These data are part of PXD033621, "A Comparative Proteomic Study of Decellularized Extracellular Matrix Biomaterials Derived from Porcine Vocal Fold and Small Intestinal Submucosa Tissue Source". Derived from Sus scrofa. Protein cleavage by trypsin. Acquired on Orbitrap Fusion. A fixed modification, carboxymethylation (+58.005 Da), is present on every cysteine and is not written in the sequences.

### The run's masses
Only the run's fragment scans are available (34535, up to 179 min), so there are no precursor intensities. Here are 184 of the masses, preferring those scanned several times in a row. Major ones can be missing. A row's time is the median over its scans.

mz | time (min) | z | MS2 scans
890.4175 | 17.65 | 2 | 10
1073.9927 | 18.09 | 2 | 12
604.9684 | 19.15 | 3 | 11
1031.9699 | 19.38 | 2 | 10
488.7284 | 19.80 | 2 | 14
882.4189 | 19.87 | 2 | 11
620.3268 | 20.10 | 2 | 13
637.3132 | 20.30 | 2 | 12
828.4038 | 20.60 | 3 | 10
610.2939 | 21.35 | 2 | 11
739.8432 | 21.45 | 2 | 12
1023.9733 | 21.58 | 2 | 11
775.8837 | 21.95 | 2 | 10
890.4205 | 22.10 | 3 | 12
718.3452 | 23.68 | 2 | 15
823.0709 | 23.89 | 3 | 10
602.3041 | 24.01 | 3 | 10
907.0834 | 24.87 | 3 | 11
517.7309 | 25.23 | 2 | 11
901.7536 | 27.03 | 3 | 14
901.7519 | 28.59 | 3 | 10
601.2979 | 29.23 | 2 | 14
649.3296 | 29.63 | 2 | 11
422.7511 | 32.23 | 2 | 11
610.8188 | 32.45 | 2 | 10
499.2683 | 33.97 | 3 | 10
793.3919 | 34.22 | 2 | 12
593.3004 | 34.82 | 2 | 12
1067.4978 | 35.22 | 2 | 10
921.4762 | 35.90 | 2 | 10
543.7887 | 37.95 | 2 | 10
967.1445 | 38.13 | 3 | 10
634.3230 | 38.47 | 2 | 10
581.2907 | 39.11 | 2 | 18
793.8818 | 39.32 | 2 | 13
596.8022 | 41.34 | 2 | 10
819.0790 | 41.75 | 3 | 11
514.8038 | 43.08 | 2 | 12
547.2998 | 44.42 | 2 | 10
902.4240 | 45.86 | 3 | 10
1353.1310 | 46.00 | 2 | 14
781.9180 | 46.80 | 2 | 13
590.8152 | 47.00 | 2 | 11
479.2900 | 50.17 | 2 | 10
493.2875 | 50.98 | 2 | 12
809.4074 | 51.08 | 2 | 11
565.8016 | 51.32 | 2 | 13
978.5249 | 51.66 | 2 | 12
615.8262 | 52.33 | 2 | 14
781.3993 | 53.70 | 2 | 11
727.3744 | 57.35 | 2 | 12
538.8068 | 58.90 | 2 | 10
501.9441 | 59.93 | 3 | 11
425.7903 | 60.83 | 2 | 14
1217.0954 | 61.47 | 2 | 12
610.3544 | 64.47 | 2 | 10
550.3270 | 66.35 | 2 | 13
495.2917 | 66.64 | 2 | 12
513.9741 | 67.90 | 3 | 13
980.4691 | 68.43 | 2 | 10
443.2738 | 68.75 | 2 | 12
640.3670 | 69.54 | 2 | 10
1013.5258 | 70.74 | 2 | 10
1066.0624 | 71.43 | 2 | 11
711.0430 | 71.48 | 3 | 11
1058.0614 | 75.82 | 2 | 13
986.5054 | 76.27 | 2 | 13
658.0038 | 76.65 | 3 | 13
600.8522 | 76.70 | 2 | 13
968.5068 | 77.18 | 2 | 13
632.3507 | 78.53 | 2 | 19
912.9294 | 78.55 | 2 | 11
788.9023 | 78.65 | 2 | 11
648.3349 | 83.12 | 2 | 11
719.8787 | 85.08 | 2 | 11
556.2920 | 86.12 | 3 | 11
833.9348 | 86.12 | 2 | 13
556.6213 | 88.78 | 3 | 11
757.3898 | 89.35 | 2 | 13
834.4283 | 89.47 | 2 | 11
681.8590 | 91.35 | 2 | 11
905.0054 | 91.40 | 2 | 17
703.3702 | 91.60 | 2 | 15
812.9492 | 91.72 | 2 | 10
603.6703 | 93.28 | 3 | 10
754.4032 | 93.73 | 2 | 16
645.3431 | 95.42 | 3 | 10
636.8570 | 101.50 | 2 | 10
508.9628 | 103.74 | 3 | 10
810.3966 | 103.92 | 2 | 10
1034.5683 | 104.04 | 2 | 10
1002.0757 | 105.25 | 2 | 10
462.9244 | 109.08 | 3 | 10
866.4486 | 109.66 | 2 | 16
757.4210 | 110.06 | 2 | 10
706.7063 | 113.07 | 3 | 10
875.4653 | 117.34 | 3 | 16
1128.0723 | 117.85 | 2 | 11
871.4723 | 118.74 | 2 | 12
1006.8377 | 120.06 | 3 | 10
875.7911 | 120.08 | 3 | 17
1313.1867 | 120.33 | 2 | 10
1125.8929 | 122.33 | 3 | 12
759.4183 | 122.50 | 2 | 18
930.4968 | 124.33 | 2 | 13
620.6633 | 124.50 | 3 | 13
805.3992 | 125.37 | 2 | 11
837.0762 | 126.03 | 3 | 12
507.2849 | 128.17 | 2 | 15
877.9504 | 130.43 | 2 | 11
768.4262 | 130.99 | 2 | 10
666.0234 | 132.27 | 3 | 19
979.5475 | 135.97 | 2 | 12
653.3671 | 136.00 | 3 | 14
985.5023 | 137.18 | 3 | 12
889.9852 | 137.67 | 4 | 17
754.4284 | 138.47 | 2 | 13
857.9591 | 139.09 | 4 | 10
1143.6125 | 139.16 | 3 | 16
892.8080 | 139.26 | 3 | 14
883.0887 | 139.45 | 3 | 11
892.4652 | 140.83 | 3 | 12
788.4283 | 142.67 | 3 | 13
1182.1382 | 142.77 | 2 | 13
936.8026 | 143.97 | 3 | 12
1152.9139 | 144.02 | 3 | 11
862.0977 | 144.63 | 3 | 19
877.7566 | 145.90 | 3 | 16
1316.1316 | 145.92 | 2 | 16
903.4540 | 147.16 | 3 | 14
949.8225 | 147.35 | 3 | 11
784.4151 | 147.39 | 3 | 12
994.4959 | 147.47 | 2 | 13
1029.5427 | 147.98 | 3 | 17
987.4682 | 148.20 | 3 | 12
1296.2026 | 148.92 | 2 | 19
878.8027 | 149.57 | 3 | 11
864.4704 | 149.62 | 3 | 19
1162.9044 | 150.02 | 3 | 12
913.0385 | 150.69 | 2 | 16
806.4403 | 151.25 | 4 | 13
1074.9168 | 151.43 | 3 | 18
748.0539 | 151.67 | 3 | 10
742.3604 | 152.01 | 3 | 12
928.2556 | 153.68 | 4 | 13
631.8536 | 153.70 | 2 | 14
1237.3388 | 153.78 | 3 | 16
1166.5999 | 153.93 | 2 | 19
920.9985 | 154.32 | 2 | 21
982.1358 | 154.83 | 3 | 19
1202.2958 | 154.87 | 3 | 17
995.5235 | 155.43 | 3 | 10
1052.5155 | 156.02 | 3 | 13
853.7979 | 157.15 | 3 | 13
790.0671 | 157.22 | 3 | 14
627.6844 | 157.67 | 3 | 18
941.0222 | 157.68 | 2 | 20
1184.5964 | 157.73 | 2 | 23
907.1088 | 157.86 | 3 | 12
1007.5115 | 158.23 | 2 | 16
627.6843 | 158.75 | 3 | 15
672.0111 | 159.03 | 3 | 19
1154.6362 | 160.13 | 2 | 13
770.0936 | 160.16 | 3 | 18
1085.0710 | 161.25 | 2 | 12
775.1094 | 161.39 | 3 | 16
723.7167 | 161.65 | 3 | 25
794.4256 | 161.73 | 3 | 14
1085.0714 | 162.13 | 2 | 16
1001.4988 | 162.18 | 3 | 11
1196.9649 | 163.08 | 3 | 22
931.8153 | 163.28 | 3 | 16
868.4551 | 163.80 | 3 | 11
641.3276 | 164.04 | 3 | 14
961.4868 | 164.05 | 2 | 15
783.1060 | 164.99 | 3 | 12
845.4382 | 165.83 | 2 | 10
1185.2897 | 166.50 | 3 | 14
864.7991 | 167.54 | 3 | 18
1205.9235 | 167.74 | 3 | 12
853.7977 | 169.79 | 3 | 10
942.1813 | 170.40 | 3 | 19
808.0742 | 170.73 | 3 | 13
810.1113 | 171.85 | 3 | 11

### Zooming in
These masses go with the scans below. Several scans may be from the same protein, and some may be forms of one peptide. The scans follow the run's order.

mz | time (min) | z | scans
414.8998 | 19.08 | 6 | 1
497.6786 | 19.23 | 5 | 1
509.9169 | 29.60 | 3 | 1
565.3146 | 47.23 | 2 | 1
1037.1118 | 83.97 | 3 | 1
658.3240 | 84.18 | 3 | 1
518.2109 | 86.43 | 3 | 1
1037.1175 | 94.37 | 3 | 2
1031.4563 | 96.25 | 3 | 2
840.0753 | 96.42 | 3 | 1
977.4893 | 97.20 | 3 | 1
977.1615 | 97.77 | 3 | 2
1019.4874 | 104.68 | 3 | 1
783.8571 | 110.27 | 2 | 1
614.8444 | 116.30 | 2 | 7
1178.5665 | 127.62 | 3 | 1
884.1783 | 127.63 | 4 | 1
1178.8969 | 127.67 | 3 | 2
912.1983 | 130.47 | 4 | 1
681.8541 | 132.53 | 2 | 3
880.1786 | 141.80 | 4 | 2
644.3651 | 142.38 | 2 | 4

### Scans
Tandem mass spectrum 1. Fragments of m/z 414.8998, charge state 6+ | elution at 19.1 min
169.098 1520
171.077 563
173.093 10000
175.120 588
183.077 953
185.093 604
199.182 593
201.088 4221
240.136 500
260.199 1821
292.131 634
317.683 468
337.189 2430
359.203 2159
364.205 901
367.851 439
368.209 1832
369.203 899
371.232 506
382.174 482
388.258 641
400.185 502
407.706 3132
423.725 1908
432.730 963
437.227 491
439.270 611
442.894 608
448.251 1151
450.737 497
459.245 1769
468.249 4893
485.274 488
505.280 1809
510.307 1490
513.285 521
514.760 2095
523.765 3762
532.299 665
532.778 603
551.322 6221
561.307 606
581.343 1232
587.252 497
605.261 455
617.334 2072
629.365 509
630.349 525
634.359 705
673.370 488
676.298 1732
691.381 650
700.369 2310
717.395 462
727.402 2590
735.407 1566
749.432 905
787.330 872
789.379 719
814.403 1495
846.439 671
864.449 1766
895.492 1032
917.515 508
Match: KPAAAAAPAPAPAPAPAPAPAPPKEEK
ID confidence: very likely
Also possible: none in contention
Labelled peaks:
y6++ 364.205
b5 439.270
y8++ 448.251
b6 510.307
y10++ 532.299
b7 581.343
y5 630.349
y14-H2O++ 691.381
y6 727.402
b9 749.432
y8 895.492

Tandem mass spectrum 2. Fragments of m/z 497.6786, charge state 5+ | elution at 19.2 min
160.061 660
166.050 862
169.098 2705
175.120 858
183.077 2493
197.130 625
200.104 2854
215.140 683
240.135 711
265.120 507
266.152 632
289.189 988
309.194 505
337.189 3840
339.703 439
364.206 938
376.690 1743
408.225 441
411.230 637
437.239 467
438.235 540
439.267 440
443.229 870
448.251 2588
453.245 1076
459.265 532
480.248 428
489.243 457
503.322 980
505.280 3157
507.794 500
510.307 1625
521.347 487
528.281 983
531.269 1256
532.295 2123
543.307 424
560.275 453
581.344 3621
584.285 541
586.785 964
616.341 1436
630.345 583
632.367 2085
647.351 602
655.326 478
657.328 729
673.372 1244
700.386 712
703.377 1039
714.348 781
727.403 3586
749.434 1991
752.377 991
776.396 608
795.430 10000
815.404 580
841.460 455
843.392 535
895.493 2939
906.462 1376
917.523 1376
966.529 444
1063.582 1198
Same neutral mass as scan 1, in a different charge state and at about the same time. The peaks in common include scan 1's b7, b9, y5, y6, y6++, y8, y8++ and y10++.
Match: KPAAAAAPAPAPAPAPAPAPAPPKEEK
ID confidence: near certain
Also possible: none in contention
Labelled peaks:
PA internal 169.098
PAA internal 240.135
PAP internal 266.152
APAP internal 337.189
b8++ 339.703
y6++ 364.206
y12+++ 411.230
b5 439.267
y8++ 448.251
PAAAAA internal 453.245
b11++ 459.265
PAPAPA internal 505.280
b12++ 507.794
b6 510.307
y10++ 532.295
b13++ 543.307
b7 581.344
y12++ 616.341
y5 630.345
y14++ 700.386
y6 727.403
b9 749.434
y8 895.493
b11 917.523
y9 966.529
y10 1063.582
Looks chimeric with: AQYETIAAK, 2+, precursor 497.76. Ions: b2 200.104, y3 289.189, y5 503.322, y6 632.367, y7 795.430

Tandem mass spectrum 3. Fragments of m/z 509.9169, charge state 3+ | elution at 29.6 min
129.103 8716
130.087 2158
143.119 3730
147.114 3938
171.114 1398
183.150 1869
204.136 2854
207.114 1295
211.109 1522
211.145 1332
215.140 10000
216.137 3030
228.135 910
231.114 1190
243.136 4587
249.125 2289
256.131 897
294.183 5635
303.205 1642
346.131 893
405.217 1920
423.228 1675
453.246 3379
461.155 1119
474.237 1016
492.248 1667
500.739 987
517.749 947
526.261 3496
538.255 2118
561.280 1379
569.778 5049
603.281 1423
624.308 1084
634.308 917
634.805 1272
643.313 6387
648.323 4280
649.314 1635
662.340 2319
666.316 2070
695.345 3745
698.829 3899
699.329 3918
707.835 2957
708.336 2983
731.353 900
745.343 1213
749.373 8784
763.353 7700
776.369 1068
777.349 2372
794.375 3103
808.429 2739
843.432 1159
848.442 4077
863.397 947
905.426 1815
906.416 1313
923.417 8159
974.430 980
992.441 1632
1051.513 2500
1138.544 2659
Match: IEFSKEQQDEFK
ID confidence: near certain
Also possible: none in contention
Labelled peaks:
y1-H2O 129.103
y1-NH3 130.087
y1 147.114
a2 215.140
SK internal 216.137
b2 243.136
y2 294.183
y3-H2O 405.217
y3 423.228
EFSK internal 492.248
y8-NH3++ 517.749
y8++ 526.261
y4 538.255
y9++ 569.778
y10-H2O++ 634.308
y10-H2O++ isotope 634.805
y10++ 643.313
y5 666.316
y11-H2O++ 698.829
y11-H2O++ isotope 699.329
y11++ 707.835
y11++ isotope 708.336
y6-H2O 776.369
y6-NH3 777.349
y6 794.375
y7 923.417
y8 1051.513
y9 1138.544

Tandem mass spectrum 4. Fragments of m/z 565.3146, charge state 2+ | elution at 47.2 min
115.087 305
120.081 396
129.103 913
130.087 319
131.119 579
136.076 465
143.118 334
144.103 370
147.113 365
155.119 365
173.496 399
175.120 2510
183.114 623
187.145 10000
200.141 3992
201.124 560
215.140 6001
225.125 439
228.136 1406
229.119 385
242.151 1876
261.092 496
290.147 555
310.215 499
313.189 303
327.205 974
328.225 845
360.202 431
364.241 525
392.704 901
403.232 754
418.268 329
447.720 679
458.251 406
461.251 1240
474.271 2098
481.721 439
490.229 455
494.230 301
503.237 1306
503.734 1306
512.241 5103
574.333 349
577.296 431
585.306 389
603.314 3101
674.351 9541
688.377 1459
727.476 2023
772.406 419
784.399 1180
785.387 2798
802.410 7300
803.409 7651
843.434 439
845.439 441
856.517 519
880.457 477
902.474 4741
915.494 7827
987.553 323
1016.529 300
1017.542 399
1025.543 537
Match: TLLQAEALDR
ID confidence: near certain
Also possible: none in contention
Labelled peaks:
y1 175.120
a2 187.145
LD-CO internal 201.124
b2 215.140
LD internal 229.119
LQ internal 242.151
y2 290.147
b3-H2O 310.215
LQA internal 313.189
b3 328.225
y7-H2O++ 392.704
y3 403.232
y8++ 458.251
y4 474.271
y5-H2O 585.306
y5 603.314
y6 674.351
y7-H2O 784.399
y7-NH3 785.387
y7 802.410
y8 915.494

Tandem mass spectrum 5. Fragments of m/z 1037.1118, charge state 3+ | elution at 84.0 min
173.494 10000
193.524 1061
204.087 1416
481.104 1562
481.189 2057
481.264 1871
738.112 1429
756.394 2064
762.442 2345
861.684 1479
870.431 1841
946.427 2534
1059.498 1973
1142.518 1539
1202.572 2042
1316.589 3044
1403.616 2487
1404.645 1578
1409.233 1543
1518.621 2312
Match: MKEEEVEALM(ox)AGQEDSN(deam)GCINYEAFVK
ID confidence: likely
Also possible: MKEEEVEALM(ox)AGQEDSNGCIN(deam)YEAFVK [long shot]
These differ only in where the modification sits.
Labelled peaks for the leading candidate:
y6 756.394
y7 870.431
b8 946.427
b9 1059.498
y11 1316.589
y12 1403.616
y13 1518.621

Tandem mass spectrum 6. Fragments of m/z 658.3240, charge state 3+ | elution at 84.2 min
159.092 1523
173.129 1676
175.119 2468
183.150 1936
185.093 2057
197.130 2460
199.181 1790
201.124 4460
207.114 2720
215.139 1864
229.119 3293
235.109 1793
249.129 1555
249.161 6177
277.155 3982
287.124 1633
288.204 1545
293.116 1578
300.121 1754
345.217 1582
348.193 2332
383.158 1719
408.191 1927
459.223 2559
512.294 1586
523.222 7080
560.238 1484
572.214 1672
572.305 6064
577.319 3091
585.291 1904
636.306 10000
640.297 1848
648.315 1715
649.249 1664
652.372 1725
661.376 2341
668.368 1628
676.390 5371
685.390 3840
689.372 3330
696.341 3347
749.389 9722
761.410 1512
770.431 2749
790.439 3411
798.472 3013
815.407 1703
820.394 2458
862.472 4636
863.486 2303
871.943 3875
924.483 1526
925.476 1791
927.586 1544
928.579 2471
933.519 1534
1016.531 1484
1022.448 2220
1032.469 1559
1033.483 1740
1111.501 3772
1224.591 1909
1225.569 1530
Match: LYAYEPSDTALLLDNM(ox)K
ID confidence: near certain
Also possible: none in contention
Labelled peaks:
a2 249.161
b2 277.155
PSD internal 300.121
b3 348.193
y3 408.191
y4-CH4SO 459.223
y4 523.222
y5-CH4SO 572.305
PSDTAL internal 585.291
y5 636.306
b5 640.297
y6-CH4SO 685.390
y6 749.389
y7-CH4SO 798.472
y7 862.472
y8 933.519
y9-H2O 1016.531
b9-H2O 1022.448
b10 1111.501
b11 1224.591

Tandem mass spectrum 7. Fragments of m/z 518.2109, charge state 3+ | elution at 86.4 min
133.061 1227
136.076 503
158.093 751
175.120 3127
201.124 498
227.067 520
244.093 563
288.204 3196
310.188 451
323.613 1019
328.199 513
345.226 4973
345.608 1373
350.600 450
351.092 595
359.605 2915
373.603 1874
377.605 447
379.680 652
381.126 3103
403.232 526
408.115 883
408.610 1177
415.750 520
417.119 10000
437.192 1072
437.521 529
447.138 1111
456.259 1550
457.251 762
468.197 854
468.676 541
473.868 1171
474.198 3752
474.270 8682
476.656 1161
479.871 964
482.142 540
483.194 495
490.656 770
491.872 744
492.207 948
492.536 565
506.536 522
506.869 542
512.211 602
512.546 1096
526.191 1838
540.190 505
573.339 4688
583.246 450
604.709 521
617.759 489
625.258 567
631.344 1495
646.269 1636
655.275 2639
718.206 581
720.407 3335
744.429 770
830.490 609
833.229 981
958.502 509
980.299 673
Match: DQGSYEDFVEGLR plus a calcium ion in place of two protons (+37.947 Da), site not determined
ID confidence: very likely
Also possible: none in contention
Labelled peaks:
immonium Y 136.076
y1-NH3 158.093
y1 175.120
b2-NH3 227.067
b2 244.093
y2 288.204
y3-NH3 328.199
y3 345.226
y4-H2O 456.259
y4 474.270
y12+++ 479.871
prec-H2O+++ 512.211
prec-H2O+++ isotope 512.546
y5 573.339
y9++ 583.246
y10-H2O++ 617.759
y11-H2O++ 646.269
y11++ 655.275
b6 718.206
y6 720.407
b7 833.229
b8 980.299

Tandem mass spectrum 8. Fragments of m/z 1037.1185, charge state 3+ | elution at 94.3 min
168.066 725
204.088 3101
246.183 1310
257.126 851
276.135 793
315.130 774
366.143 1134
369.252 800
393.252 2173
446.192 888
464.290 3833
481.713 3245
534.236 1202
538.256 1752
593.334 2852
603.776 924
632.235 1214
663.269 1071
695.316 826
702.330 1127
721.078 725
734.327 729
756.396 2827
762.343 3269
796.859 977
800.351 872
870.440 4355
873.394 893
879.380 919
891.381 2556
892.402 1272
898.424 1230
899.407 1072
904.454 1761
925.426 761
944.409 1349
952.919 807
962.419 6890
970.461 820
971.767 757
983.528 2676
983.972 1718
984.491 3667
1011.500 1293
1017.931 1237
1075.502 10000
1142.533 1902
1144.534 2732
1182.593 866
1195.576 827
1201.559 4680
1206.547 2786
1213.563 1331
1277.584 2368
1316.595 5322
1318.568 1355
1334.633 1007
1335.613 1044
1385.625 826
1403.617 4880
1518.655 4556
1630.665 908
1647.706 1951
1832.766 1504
Match: M(ox)KEEEVEALMAGQEDSN(deam)GCINYEAFVK
ID confidence: near certain
Also possible: none in contention
Labelled peaks:
y2 246.183
AGQ internal 257.126
b2 276.135
GQE internal 315.130
y3 393.252
b7++ 446.192
y4 464.290
b8++ 481.713
b9++ 538.256
y5 593.334
b10++ 603.776
b5 663.269
y6 756.396
b6 762.343
y7 870.440
y15-H2O++ 879.380
b7 891.381
b8-CH4SO 898.424
b8-H2O 944.409
b8 962.419
y8 983.528
b9-CH4SO 1011.500
y18++ 1017.931
b9 1075.502
y9 1144.534
y10 1201.559
b10 1206.547
b11 1277.584
y11 1316.595
y12-H2O 1385.625
y12 1403.617
y13 1518.655
y14-NH3 1630.665
y14 1647.706
y16 1832.766

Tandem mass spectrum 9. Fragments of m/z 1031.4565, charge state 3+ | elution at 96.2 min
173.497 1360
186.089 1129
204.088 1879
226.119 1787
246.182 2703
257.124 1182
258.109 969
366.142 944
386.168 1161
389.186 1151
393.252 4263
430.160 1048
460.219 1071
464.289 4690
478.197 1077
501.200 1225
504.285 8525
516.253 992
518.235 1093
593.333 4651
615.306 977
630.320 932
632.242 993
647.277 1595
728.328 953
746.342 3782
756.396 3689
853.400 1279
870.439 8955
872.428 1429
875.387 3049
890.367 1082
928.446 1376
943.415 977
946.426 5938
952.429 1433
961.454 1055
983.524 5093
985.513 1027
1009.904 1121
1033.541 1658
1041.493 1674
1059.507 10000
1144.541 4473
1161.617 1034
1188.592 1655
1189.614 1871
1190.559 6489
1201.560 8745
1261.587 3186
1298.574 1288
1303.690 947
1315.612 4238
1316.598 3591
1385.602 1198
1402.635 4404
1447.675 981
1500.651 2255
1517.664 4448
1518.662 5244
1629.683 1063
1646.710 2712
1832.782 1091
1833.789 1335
Relative to scan 8, the neutral mass is about 16.99 Da lighter. Shared peaks include that scan's y3, y4, y5, y6, y7, y8, y9 and y10.
Match: MKEEEVEALMAGQEDSNGCINYEAFVK
ID confidence: near certain
Also possible: none in contention
Labelled peaks:
GQ internal 186.089
y2 246.182
AGQ internal 257.124
QE internal 258.109
AGQE internal 386.168
b3 389.186
y3 393.252
GQED internal 430.160
y4 464.289
NYEA internal 478.197
b4-NH3 501.200
b4 518.235
y5 593.333
b5 647.277
b6-H2O 728.328
b6 746.342
y6 756.396
y7 870.439
b7 875.387
b8 946.426
y8 983.524
b9-H2O 1041.493
b9 1059.507
y9 1144.541
b10 1190.559
y10 1201.560
b11 1261.587
y11-NH3 1298.574
y11 1315.612
y12-NH3 1385.602
y12 1402.635
y13-NH3 1500.651
y13 1517.664
y13 isotope 1518.662
y14-NH3 1629.683
y14 1646.710

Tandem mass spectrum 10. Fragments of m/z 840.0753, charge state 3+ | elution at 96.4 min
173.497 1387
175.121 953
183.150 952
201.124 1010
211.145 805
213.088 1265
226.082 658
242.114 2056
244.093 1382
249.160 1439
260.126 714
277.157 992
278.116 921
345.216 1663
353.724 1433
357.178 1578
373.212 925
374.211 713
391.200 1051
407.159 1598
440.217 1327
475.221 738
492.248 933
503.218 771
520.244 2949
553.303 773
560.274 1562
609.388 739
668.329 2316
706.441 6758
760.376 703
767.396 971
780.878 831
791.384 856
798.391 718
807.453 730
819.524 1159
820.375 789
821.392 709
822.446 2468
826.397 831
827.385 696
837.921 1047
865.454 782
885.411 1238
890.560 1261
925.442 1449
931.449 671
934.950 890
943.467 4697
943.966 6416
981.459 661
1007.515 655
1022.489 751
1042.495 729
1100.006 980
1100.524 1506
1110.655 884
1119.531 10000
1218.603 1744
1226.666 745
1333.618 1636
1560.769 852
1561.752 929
Match: IYNEIPDINLDVPHSYSMLER
ID confidence: very likely
Also possible: none in contention
Labelled peaks:
y1 175.121
a2 249.160
b2 277.157
NEI internal 357.178
b3 391.200
YNE internal 407.159
PDIN internal 440.217
a4 492.248
b4-NH3 503.218
b4 520.244
PDINL internal 553.303
y9++ 560.274
PDINLD internal 668.329
y13++ 780.878
y6 798.391
b7-H2O 827.385
y7 885.411
y16-NH3++ 934.950
y16++ 943.467
y16++ isotope 943.966
y8 1022.489
b18-H2O++ 1042.495
y9 1119.531
y10 1218.603
y11 1333.618
y13 1560.769

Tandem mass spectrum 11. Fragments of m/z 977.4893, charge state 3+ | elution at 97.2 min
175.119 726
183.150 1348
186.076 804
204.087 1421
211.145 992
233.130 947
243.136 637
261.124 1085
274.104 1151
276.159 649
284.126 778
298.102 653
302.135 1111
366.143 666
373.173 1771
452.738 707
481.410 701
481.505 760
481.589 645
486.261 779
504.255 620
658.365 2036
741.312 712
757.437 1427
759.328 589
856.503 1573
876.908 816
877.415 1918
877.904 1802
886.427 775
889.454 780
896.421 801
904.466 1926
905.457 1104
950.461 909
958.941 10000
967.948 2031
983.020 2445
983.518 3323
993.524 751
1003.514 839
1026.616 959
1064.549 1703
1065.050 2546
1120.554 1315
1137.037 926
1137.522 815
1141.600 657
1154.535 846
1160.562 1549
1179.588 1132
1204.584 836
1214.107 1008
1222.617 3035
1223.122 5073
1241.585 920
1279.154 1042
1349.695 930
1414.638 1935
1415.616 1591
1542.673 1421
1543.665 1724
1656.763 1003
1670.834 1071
Match: VSDAISTQ(deam)YPVVDHEFDAVVVGAGGAGLR
ID confidence: toss-up
Also possible: VSDAISTQYPVVDHEFDAVVVGAGGAGLR picked at isotope +1 [long shot]
A deamidated peptide is hard to tell from a heavier isotope of the unmodified one.
Labelled peaks for the leading candidate:
y1 175.119
SDA internal 274.104
b3-H2O 284.126
b3 302.135
b4 373.173
b5 486.261
y8 658.365
y9 757.437
y10 856.503
b16-H2O++ 886.427
y20++ 983.020
y20++ isotope 983.518
y12 1026.616
y21++ 1064.549
y21++ isotope 1065.050
y22-NH3++ 1120.554
b21++ 1137.037
y23++ 1179.588
y24-H2O++ 1214.107
y24++ 1223.122

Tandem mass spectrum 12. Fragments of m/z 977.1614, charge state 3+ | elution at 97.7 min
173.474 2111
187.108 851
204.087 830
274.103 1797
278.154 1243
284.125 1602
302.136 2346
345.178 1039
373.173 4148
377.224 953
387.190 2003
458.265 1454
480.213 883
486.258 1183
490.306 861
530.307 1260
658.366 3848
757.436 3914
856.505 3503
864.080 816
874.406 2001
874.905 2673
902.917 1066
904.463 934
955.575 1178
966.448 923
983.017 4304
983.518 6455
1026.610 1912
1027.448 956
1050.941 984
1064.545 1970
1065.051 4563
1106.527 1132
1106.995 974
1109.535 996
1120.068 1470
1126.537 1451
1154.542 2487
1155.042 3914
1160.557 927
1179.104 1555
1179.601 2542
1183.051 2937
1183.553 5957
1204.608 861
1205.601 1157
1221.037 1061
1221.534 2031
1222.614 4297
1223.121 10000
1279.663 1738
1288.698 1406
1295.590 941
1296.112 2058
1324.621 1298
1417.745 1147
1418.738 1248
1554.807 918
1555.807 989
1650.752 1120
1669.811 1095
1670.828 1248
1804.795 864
Match: VSDAISTQYPVVDHEFDAVVVGAGGAGLR
ID confidence: near certain
Also possible: none in contention
Labelled peaks:
b2 187.108
SDA internal 274.103
b3-H2O 284.125
b3 302.136
a4 345.178
b4 373.173
SDAI internal 387.190
a5 458.265
STQY internal 480.213
b5 486.258
y6 530.307
y8 658.366
y9 757.436
y10 856.505
y11 955.575
y20++ 983.017
y20++ isotope 983.518
y12 1026.610
y21++ 1064.545
y21++ isotope 1065.051
y22-NH3++ 1120.068
y23++ 1179.104
y23++ isotope 1179.601
y24++ 1222.614
y24++ isotope 1223.121
y14 1288.698
y15 1417.745
y15 isotope 1418.738
y16 1554.807
y16 isotope 1555.807

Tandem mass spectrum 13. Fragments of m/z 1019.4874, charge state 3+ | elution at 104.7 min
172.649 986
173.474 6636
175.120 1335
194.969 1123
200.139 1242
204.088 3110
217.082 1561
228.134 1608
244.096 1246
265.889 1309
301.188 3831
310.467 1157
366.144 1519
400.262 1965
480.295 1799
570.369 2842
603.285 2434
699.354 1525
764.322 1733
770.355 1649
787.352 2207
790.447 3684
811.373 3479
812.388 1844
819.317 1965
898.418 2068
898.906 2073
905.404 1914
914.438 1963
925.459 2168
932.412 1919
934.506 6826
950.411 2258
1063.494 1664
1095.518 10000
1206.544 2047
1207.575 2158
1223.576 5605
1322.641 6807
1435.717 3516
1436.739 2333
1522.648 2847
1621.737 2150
Match: LSVDQDEYIESENVIVQCGSGYGLVGPK
ID confidence: very likely
Also possible: none in contention
Labelled peaks:
VQ-CO internal 200.139
ES internal 217.082
VQ internal 228.134
DQ internal 244.096
y3 301.188
y4 400.262
y6 570.369
y12-H2O++ 603.285
b7 787.352
y8 790.447
b8-H2O 932.412
y10 934.506
b8 950.411
b9 1063.494
y11 1095.518
y12-NH3 1206.544
y12 1223.576
y13 1322.641
y14 1435.717
b13 1522.648
b14 1621.737

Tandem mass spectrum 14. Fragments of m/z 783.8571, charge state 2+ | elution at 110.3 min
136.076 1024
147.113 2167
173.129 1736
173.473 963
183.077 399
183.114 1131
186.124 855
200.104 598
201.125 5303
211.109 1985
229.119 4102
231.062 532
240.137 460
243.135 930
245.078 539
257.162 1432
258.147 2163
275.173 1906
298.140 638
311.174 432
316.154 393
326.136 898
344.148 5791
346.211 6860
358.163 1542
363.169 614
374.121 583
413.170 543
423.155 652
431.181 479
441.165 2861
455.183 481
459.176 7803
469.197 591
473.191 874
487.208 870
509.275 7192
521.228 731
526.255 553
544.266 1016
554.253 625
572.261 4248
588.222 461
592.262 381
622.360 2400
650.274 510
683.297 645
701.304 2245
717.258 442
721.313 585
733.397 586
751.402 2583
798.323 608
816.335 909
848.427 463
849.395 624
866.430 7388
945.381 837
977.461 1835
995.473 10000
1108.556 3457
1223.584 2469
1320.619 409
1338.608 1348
Match: (fo)-SIDDLEDELYAQK
ID confidence: toss-up
Also possible: S(fo)IDDLEDELYAQK [long shot]
These differ only in where the modification sits.
Labelled peaks for the leading candidate:
immonium Y 136.076
y1 147.113
AQ internal 200.104
a2 201.125
b2-H2O 211.109
b2 229.119
DD internal 231.062
LE internal 243.135
ED internal 245.078
y2-H2O 257.162
y2-NH3 258.147
y2 275.173
a3 316.154
b3-H2O 326.136
b3 344.148
y3 346.211
DLE internal 358.163
YAQ internal 363.169
EDE internal 374.121
a4 431.181
b4-H2O 441.165
b4 459.176
DDLE internal 473.191
LEDE internal 487.208
y4 509.275
DELY internal 521.228
a5 544.266
b5-H2O 554.253
b5 572.261
y5 622.360
b6-H2O 683.297
b6 701.304
y6-H2O 733.397
y6 751.402
b7-H2O 798.323
b7 816.335
y7-H2O 848.427
y7-NH3 849.395
y7 866.430
b8 945.381
y8-H2O 977.461
y8 995.473
y9 1108.556
y10 1223.584
y11 1338.608

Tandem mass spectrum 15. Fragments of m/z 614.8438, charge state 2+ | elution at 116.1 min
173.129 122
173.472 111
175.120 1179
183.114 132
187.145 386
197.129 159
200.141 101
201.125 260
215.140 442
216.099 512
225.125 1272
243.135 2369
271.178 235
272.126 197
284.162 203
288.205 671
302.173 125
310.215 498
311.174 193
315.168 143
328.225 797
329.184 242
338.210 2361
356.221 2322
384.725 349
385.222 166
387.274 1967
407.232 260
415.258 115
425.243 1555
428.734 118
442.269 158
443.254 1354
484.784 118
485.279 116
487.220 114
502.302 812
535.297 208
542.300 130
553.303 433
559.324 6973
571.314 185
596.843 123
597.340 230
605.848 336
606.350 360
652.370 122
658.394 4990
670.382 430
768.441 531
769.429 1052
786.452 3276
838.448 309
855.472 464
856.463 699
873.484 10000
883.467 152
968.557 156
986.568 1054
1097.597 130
Match: (fo)-ITLSQVGDVLR
ID confidence: very likely
Also possible: none in contention
Labelled peaks:
LS-CO internal 173.129
y1 175.120
LS-H2O internal 183.114
LS internal 201.125
a2 215.140
SQ internal 216.099
b2-H2O 225.125
b2 243.135
y2-NH3 271.178
VGD internal 272.126
TLS-H2O internal 284.162
y2 288.205
TLS internal 302.173
LSQ-H2O internal 311.174
SQV internal 315.168
a3 328.225
LSQ internal 329.184
b3-H2O 338.210
b3 356.221
y7-H2O++ 384.725
y3 387.274
a4 415.258
b4-H2O 425.243
y8-NH3++ 428.734
b4 443.254
y9-H2O++ 484.784
y4-NH3 485.279
y4 502.302
y5-NH3 542.300
b5-H2O 553.303
y5 559.324
b5 571.314
prec-H2O++ 605.848
prec-H2O++ isotope 606.350
b6-H2O 652.370
y6 658.394
b6 670.382
y7-H2O 768.441
y7-NH3 769.429
y7 786.452
y8-H2O 855.472
y8-NH3 856.463
y8 873.484
y9-H2O 968.557
y9 986.568

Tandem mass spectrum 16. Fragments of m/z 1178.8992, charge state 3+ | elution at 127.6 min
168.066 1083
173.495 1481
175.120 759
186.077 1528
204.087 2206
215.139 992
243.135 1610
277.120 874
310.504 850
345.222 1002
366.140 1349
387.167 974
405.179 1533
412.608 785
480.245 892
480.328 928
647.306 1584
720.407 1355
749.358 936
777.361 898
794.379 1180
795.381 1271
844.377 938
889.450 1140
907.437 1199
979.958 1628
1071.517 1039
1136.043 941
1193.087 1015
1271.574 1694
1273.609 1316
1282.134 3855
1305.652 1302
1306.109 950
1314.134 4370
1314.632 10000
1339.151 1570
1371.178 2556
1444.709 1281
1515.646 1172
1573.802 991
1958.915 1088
Match: IEFEQFLPM(ox)LQAISN(deam)NKDQGSYEDFVEGLR
ID confidence: toss-up
Also possible: IEFEQFLPM(ox)LQ(deam)AISNNKDQGSYEDFVEGLR [long shot]; IEFEQFLPM(ox)LQAISNNKDQ(deam)GSYEDFVEGLR [long shot]; IEFEQFLPM(ox)LQAISNN(deam)KDQGSYEDFVEGLR [long shot]
These differ only in where the modification sits.
Labelled peaks for the leading candidate:
y1 175.120
a2 215.139
b2 243.135
EF internal 277.120
y3 345.222
FEQ-H2O internal 387.167
FEQ internal 405.179
b5 647.306
y6 720.407
b6-NH3 777.361
b6 794.379
b7-H2O 889.450
y17++ 979.958
y20++ 1136.043
y11 1271.574
y23-NH3++ 1306.109
y23++ 1314.632
y24++ 1371.178
y25++ 1444.709
y17 1958.915

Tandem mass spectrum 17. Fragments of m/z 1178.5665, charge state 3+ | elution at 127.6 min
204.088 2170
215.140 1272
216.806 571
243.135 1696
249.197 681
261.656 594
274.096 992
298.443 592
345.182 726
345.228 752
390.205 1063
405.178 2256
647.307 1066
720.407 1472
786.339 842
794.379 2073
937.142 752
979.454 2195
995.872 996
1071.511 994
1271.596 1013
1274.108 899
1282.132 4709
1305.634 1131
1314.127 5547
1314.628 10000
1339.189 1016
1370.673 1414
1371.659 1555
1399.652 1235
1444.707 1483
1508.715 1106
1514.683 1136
Match: IEFEQFLPM(ox)LQAISNNKDQGSYEDFVEGLR
ID confidence: very likely
Also possible: none in contention
Labelled peaks:
a2 215.140
b2 243.135
y3 345.228
b3 390.205
FEQ internal 405.178
b5 647.307
y6 720.407
b6 794.379
y17++ 979.454
y19++ 1071.511
y11 1271.596
y23-CH4SO++ 1282.132
y23++ 1314.127
y23++ isotope 1314.628
y24++ 1370.673
y12 1399.652
y13 1514.683

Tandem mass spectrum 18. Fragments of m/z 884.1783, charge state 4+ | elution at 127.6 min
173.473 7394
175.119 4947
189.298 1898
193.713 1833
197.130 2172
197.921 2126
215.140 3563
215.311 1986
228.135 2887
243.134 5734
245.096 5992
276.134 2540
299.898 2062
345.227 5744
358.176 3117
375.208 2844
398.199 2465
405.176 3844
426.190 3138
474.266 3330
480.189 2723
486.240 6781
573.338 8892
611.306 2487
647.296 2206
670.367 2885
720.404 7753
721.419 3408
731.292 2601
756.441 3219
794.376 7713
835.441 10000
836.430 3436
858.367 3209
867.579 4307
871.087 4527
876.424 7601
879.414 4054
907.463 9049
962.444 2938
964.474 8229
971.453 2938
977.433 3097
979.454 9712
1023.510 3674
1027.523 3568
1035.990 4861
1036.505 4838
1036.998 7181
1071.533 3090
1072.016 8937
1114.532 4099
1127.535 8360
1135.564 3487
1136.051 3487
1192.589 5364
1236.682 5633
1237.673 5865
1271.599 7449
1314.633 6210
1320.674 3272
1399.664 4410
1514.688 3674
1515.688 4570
Same neutral mass as scan 17, in a different charge state and at about the same time. The peaks in common include scan 17's b5, b6, y3, y6, y11, y12, y13 and y17++.
Match: IEFEQFLPM(ox)LQAISNNKDQGSYEDFVEGLR
ID confidence: near certain
Also possible: none in contention
Labelled peaks:
y1 175.119
a2 215.140
b2 243.134
PM(ox) internal 245.096
QF internal 276.134
y3 345.227
NKD internal 358.176
FEQ internal 405.176
y4 474.266
PM(ox)LQ internal 486.240
y5 573.338
b5 647.296
PM(ox)LQAI internal 670.367
y6 720.404
b6 794.376
y7 835.441
y23+++ 876.424
b7 907.463
y8 964.474
y17++ 979.454
y18++ 1035.990
y9 1127.535
y11 1271.599
y12 1399.664
y13 1514.688
y13 isotope 1515.688

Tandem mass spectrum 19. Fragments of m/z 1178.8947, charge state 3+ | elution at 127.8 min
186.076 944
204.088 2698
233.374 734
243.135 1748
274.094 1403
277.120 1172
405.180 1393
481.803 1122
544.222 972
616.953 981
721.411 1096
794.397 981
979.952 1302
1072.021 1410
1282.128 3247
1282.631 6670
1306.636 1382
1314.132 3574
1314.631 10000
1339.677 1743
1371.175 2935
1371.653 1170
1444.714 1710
Match: IEFEQFLPM(ox)LQAISNN(deam)KDQGSYEDFVEGLR
ID confidence: long shot
Also possible: IEFEQFLPM(ox)LQAISN(deam)NKDQGSYEDFVEGLR [long shot]; IEFEQFLP(ox)MLQAISN(deam)NKDQGSYEDFVEGLR [long shot]
These differ only in where the modification sits.
Labelled peaks for the leading candidate:
b2 243.135
FEQ internal 405.180
y17++ 979.952
y19++ 1072.021
y23-CH4SO++ 1282.631
y23++ 1314.631
y24++ 1371.175
y25++ 1444.714

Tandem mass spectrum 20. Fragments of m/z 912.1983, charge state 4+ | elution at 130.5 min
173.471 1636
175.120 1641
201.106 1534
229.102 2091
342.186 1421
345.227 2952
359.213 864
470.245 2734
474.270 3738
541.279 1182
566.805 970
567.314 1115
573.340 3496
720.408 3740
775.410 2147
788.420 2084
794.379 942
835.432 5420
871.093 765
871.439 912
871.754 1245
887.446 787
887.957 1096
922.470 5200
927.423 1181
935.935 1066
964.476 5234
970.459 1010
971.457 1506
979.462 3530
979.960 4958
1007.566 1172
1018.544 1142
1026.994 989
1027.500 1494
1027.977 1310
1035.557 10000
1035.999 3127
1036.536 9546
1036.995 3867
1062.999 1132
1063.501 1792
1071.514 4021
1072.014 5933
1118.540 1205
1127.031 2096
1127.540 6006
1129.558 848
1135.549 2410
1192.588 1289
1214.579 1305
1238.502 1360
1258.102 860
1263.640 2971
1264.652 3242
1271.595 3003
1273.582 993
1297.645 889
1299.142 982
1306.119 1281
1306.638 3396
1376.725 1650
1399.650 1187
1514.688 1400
Against scan 18, the neutral mass is about 112.08 Da heavier. The peaks in common include that scan's y7, y8, y9, y11, y12, y13, y17++ and y18++.
Match: KIEFEQFLPMLQAISNNKDQGSYEDFVEGLR
ID confidence: near certain
Also possible: none in contention
Labelled peaks:
y1 175.120
PM-CO internal 201.106
PM internal 229.102
LPM internal 342.186
y3 345.227
PMLQ internal 470.245
y4 474.270
PMLQA internal 541.279
b9++ 566.805
y5 573.340
y6 720.408
b6 775.410
b13++ 788.420
y7 835.432
y23+++ 871.093
b7 922.470
y16-NH3++ 927.423
y16++ 935.935
y8 964.476
y17-H2O++ 970.459
y17++ 979.462
y17++ isotope 979.960
a8 1007.566
b8-NH3 1018.544
y18-H2O++ 1026.994
y18-H2O++ isotope 1027.500
b8 1035.557
y18++ 1035.999
y19-NH3++ 1062.999
y19-NH3++ isotope 1063.501
y19++ 1071.514
y19++ isotope 1072.014
y20-NH3++ 1127.031
y9 1127.540
y20++ 1135.549
y10 1214.579
b10 1263.640
b10 isotope 1264.652
y11 1271.595
y23++ 1306.119
b11 1376.725
y12 1399.650
y13 1514.688

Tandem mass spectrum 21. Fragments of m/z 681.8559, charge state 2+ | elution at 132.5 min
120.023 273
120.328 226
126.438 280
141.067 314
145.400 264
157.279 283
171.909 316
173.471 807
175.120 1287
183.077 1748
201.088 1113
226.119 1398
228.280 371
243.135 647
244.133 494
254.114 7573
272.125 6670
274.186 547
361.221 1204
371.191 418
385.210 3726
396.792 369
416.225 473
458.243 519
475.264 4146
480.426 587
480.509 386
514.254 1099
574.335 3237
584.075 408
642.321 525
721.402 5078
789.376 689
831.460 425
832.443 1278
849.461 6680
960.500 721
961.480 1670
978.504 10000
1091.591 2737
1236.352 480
Match: (ac)-ASALEQFVNSVR
ID confidence: near certain
Also possible: none in contention
Labelled peaks:
y1 175.120
b2-H2O 183.077
b2 201.088
LE internal 243.135
a3 244.133
b3-H2O 254.114
b3 272.125
y2 274.186
y3 361.221
LEQ internal 371.191
b4 385.210
y7-H2O++ 416.225
y4 475.264
b5 514.254
y5 574.335
y6 721.402
b7 789.376
y7 849.461
y8-H2O 960.500
y8-NH3 961.480
y8 978.504
y9 1091.591

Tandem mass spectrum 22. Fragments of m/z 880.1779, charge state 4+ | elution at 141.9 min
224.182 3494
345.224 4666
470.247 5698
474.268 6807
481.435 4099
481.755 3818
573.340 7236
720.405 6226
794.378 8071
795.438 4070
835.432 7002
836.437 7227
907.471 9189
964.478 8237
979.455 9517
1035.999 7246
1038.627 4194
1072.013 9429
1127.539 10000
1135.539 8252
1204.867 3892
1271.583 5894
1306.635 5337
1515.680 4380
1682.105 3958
Compared with scan 17, the neutral mass is about 16.00 Da lighter. Shared peaks include that scan's b6, y3, y6, y11 and y17++.
Match: IEFEQFLPMLQAISNNKDQGSYEDFVEGLR
ID confidence: very likely
Also possible: none in contention
Labelled peaks:
y3 345.224
PMLQ internal 470.247
y4 474.268
y5 573.340
y6 720.405
b6 794.378
y7 835.432
y7 isotope 836.437
b7 907.471
y8 964.478
y17++ 979.455
y18++ 1035.999
y9 1127.539
b9 1135.539
y11 1271.583

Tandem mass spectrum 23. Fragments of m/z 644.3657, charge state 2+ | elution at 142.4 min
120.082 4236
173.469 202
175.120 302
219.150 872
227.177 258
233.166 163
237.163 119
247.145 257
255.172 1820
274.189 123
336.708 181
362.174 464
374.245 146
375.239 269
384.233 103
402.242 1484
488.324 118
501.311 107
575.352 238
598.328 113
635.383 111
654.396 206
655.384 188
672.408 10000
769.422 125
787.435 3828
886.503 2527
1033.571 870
Match: (fo)-ILFVDPSLTVR
ID confidence: very likely
Also possible: none in contention
Labelled peaks:
immonium F 120.082
y1 175.120
FV-CO internal 219.150
a2 227.177
b2-H2O 237.163
FV internal 247.145
b2 255.172
y2 274.189
y6++ 336.708
FVD internal 362.174
a3 374.245
y3 375.239
b3-H2O 384.233
b3 402.242
y4 488.324
b4 501.311
y5 575.352
b5-H2O 598.328
y6-H2O 654.396
y6-NH3 655.384
y6 672.408
y7-H2O 769.422
y7 787.435
y8 886.503
y9 1033.571

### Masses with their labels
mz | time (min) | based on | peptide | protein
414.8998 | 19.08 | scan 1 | KPAAAAAPAPAPAPAPAPAPAPPKEEK | Myosin light chain 1/3, skeletal muscle isoform (A0A8D0QDI6)
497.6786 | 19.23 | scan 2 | KPAAAAAPAPAPAPAPAPAPAPPKEEK | Myosin light chain 1/3, skeletal muscle isoform (A0A8D0QDI6)
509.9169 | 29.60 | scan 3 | IEFSKEQQDEFK | Myosin light chain 1/3, skeletal muscle isoform (A0A8D0QDI6)
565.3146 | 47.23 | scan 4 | TLLQAEALDR | AK3
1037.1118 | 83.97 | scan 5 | MKEEEVEALM(ox)AGQEDSN(deam)GCINYEAFVK (site uncertain) | Myosin light chain 1/3, skeletal muscle isoform (A0A8D0QDI6)
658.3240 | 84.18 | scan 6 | LYAYEPSDTALLLDNM(ox)K | AGR2
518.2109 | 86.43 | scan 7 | DQGSYEDFVEGLR with a calcium ion in place of two protons (+37.947 Da) (unlocalised) | Myosin light chain 1/3, skeletal muscle isoform (A0A8D0QDI6)
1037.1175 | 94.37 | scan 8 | M(ox)KEEEVEALMAGQEDSN(deam)GCINYEAFVK | Myosin light chain 1/3, skeletal muscle isoform (A0A8D0QDI6)
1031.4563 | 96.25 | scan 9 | MKEEEVEALMAGQEDSNGCINYEAFVK | Myosin light chain 1/3, skeletal muscle isoform (A0A8D0QDI6)
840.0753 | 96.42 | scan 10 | IYNEIPDINLDVPHSYSMLER | PDCD4
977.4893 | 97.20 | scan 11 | VSDAISTQ(deam)YPVVDHEFDAVVVGAGGAGLR (uncertain) | SDHA
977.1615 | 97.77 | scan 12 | VSDAISTQYPVVDHEFDAVVVGAGGAGLR | SDHA
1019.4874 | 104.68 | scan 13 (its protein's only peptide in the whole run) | LSVDQDEYIESENVIVQCGSGYGLVGPK | APOR (rests on one peptide)
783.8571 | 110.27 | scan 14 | (fo)-SIDDLEDELYAQK (site uncertain) | TPM1
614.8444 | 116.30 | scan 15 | (fo)-ITLSQVGDVLR | Myosin light chain 1/3, skeletal muscle isoform (A0A8D0QDI6)
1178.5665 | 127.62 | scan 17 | IEFEQFLPM(ox)LQAISNNKDQGSYEDFVEGLR | Myosin light chain 1/3, skeletal muscle isoform (A0A8D0QDI6)
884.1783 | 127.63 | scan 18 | IEFEQFLPM(ox)LQAISNNKDQGSYEDFVEGLR | Myosin light chain 1/3, skeletal muscle isoform (A0A8D0QDI6)
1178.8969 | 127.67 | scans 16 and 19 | IEFEQFLPM(ox)LQAISN(deam)NKDQGSYEDFVEGLR (only a guess) | Myosin light chain 1/3, skeletal muscle isoform (A0A8D0QDI6), if the peptide is right
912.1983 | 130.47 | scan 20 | KIEFEQFLPMLQAISNNKDQGSYEDFVEGLR | Myosin light chain 1/3, skeletal muscle isoform (A0A8D0QDI6)
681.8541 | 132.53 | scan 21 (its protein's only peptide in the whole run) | (ac)-ASALEQFVNSVR | COP9 signalosome complex subunit 3 (A0A480PTM7) (rests on one peptide)
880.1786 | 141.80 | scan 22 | IEFEQFLPMLQAISNNKDQGSYEDFVEGLR | Myosin light chain 1/3, skeletal muscle isoform (A0A8D0QDI6)
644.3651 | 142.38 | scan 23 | (fo)-ILFVDPSLTVR | AGR2

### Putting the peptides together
- Scans 1, 2, 3, 5, 7, 8, 9, 15, 17, 18, 20 and 22: 7 peptides of Myosin light chain 1/3, skeletal muscle isoform (A0A8D0QDI6). These scans cover residues 9-35, 48-59, 73-83, 110-140 and 166-192 of its 197 residues. Scans 16 and 19 may belong here too.
- Scans 6 and 23: 2 peptides of Anterior gradient 2, protein disulphide isomerase family member (AGR2, A0A8W4FA10). These scans cover residues 128-138 and 149-165 of its 213 residues.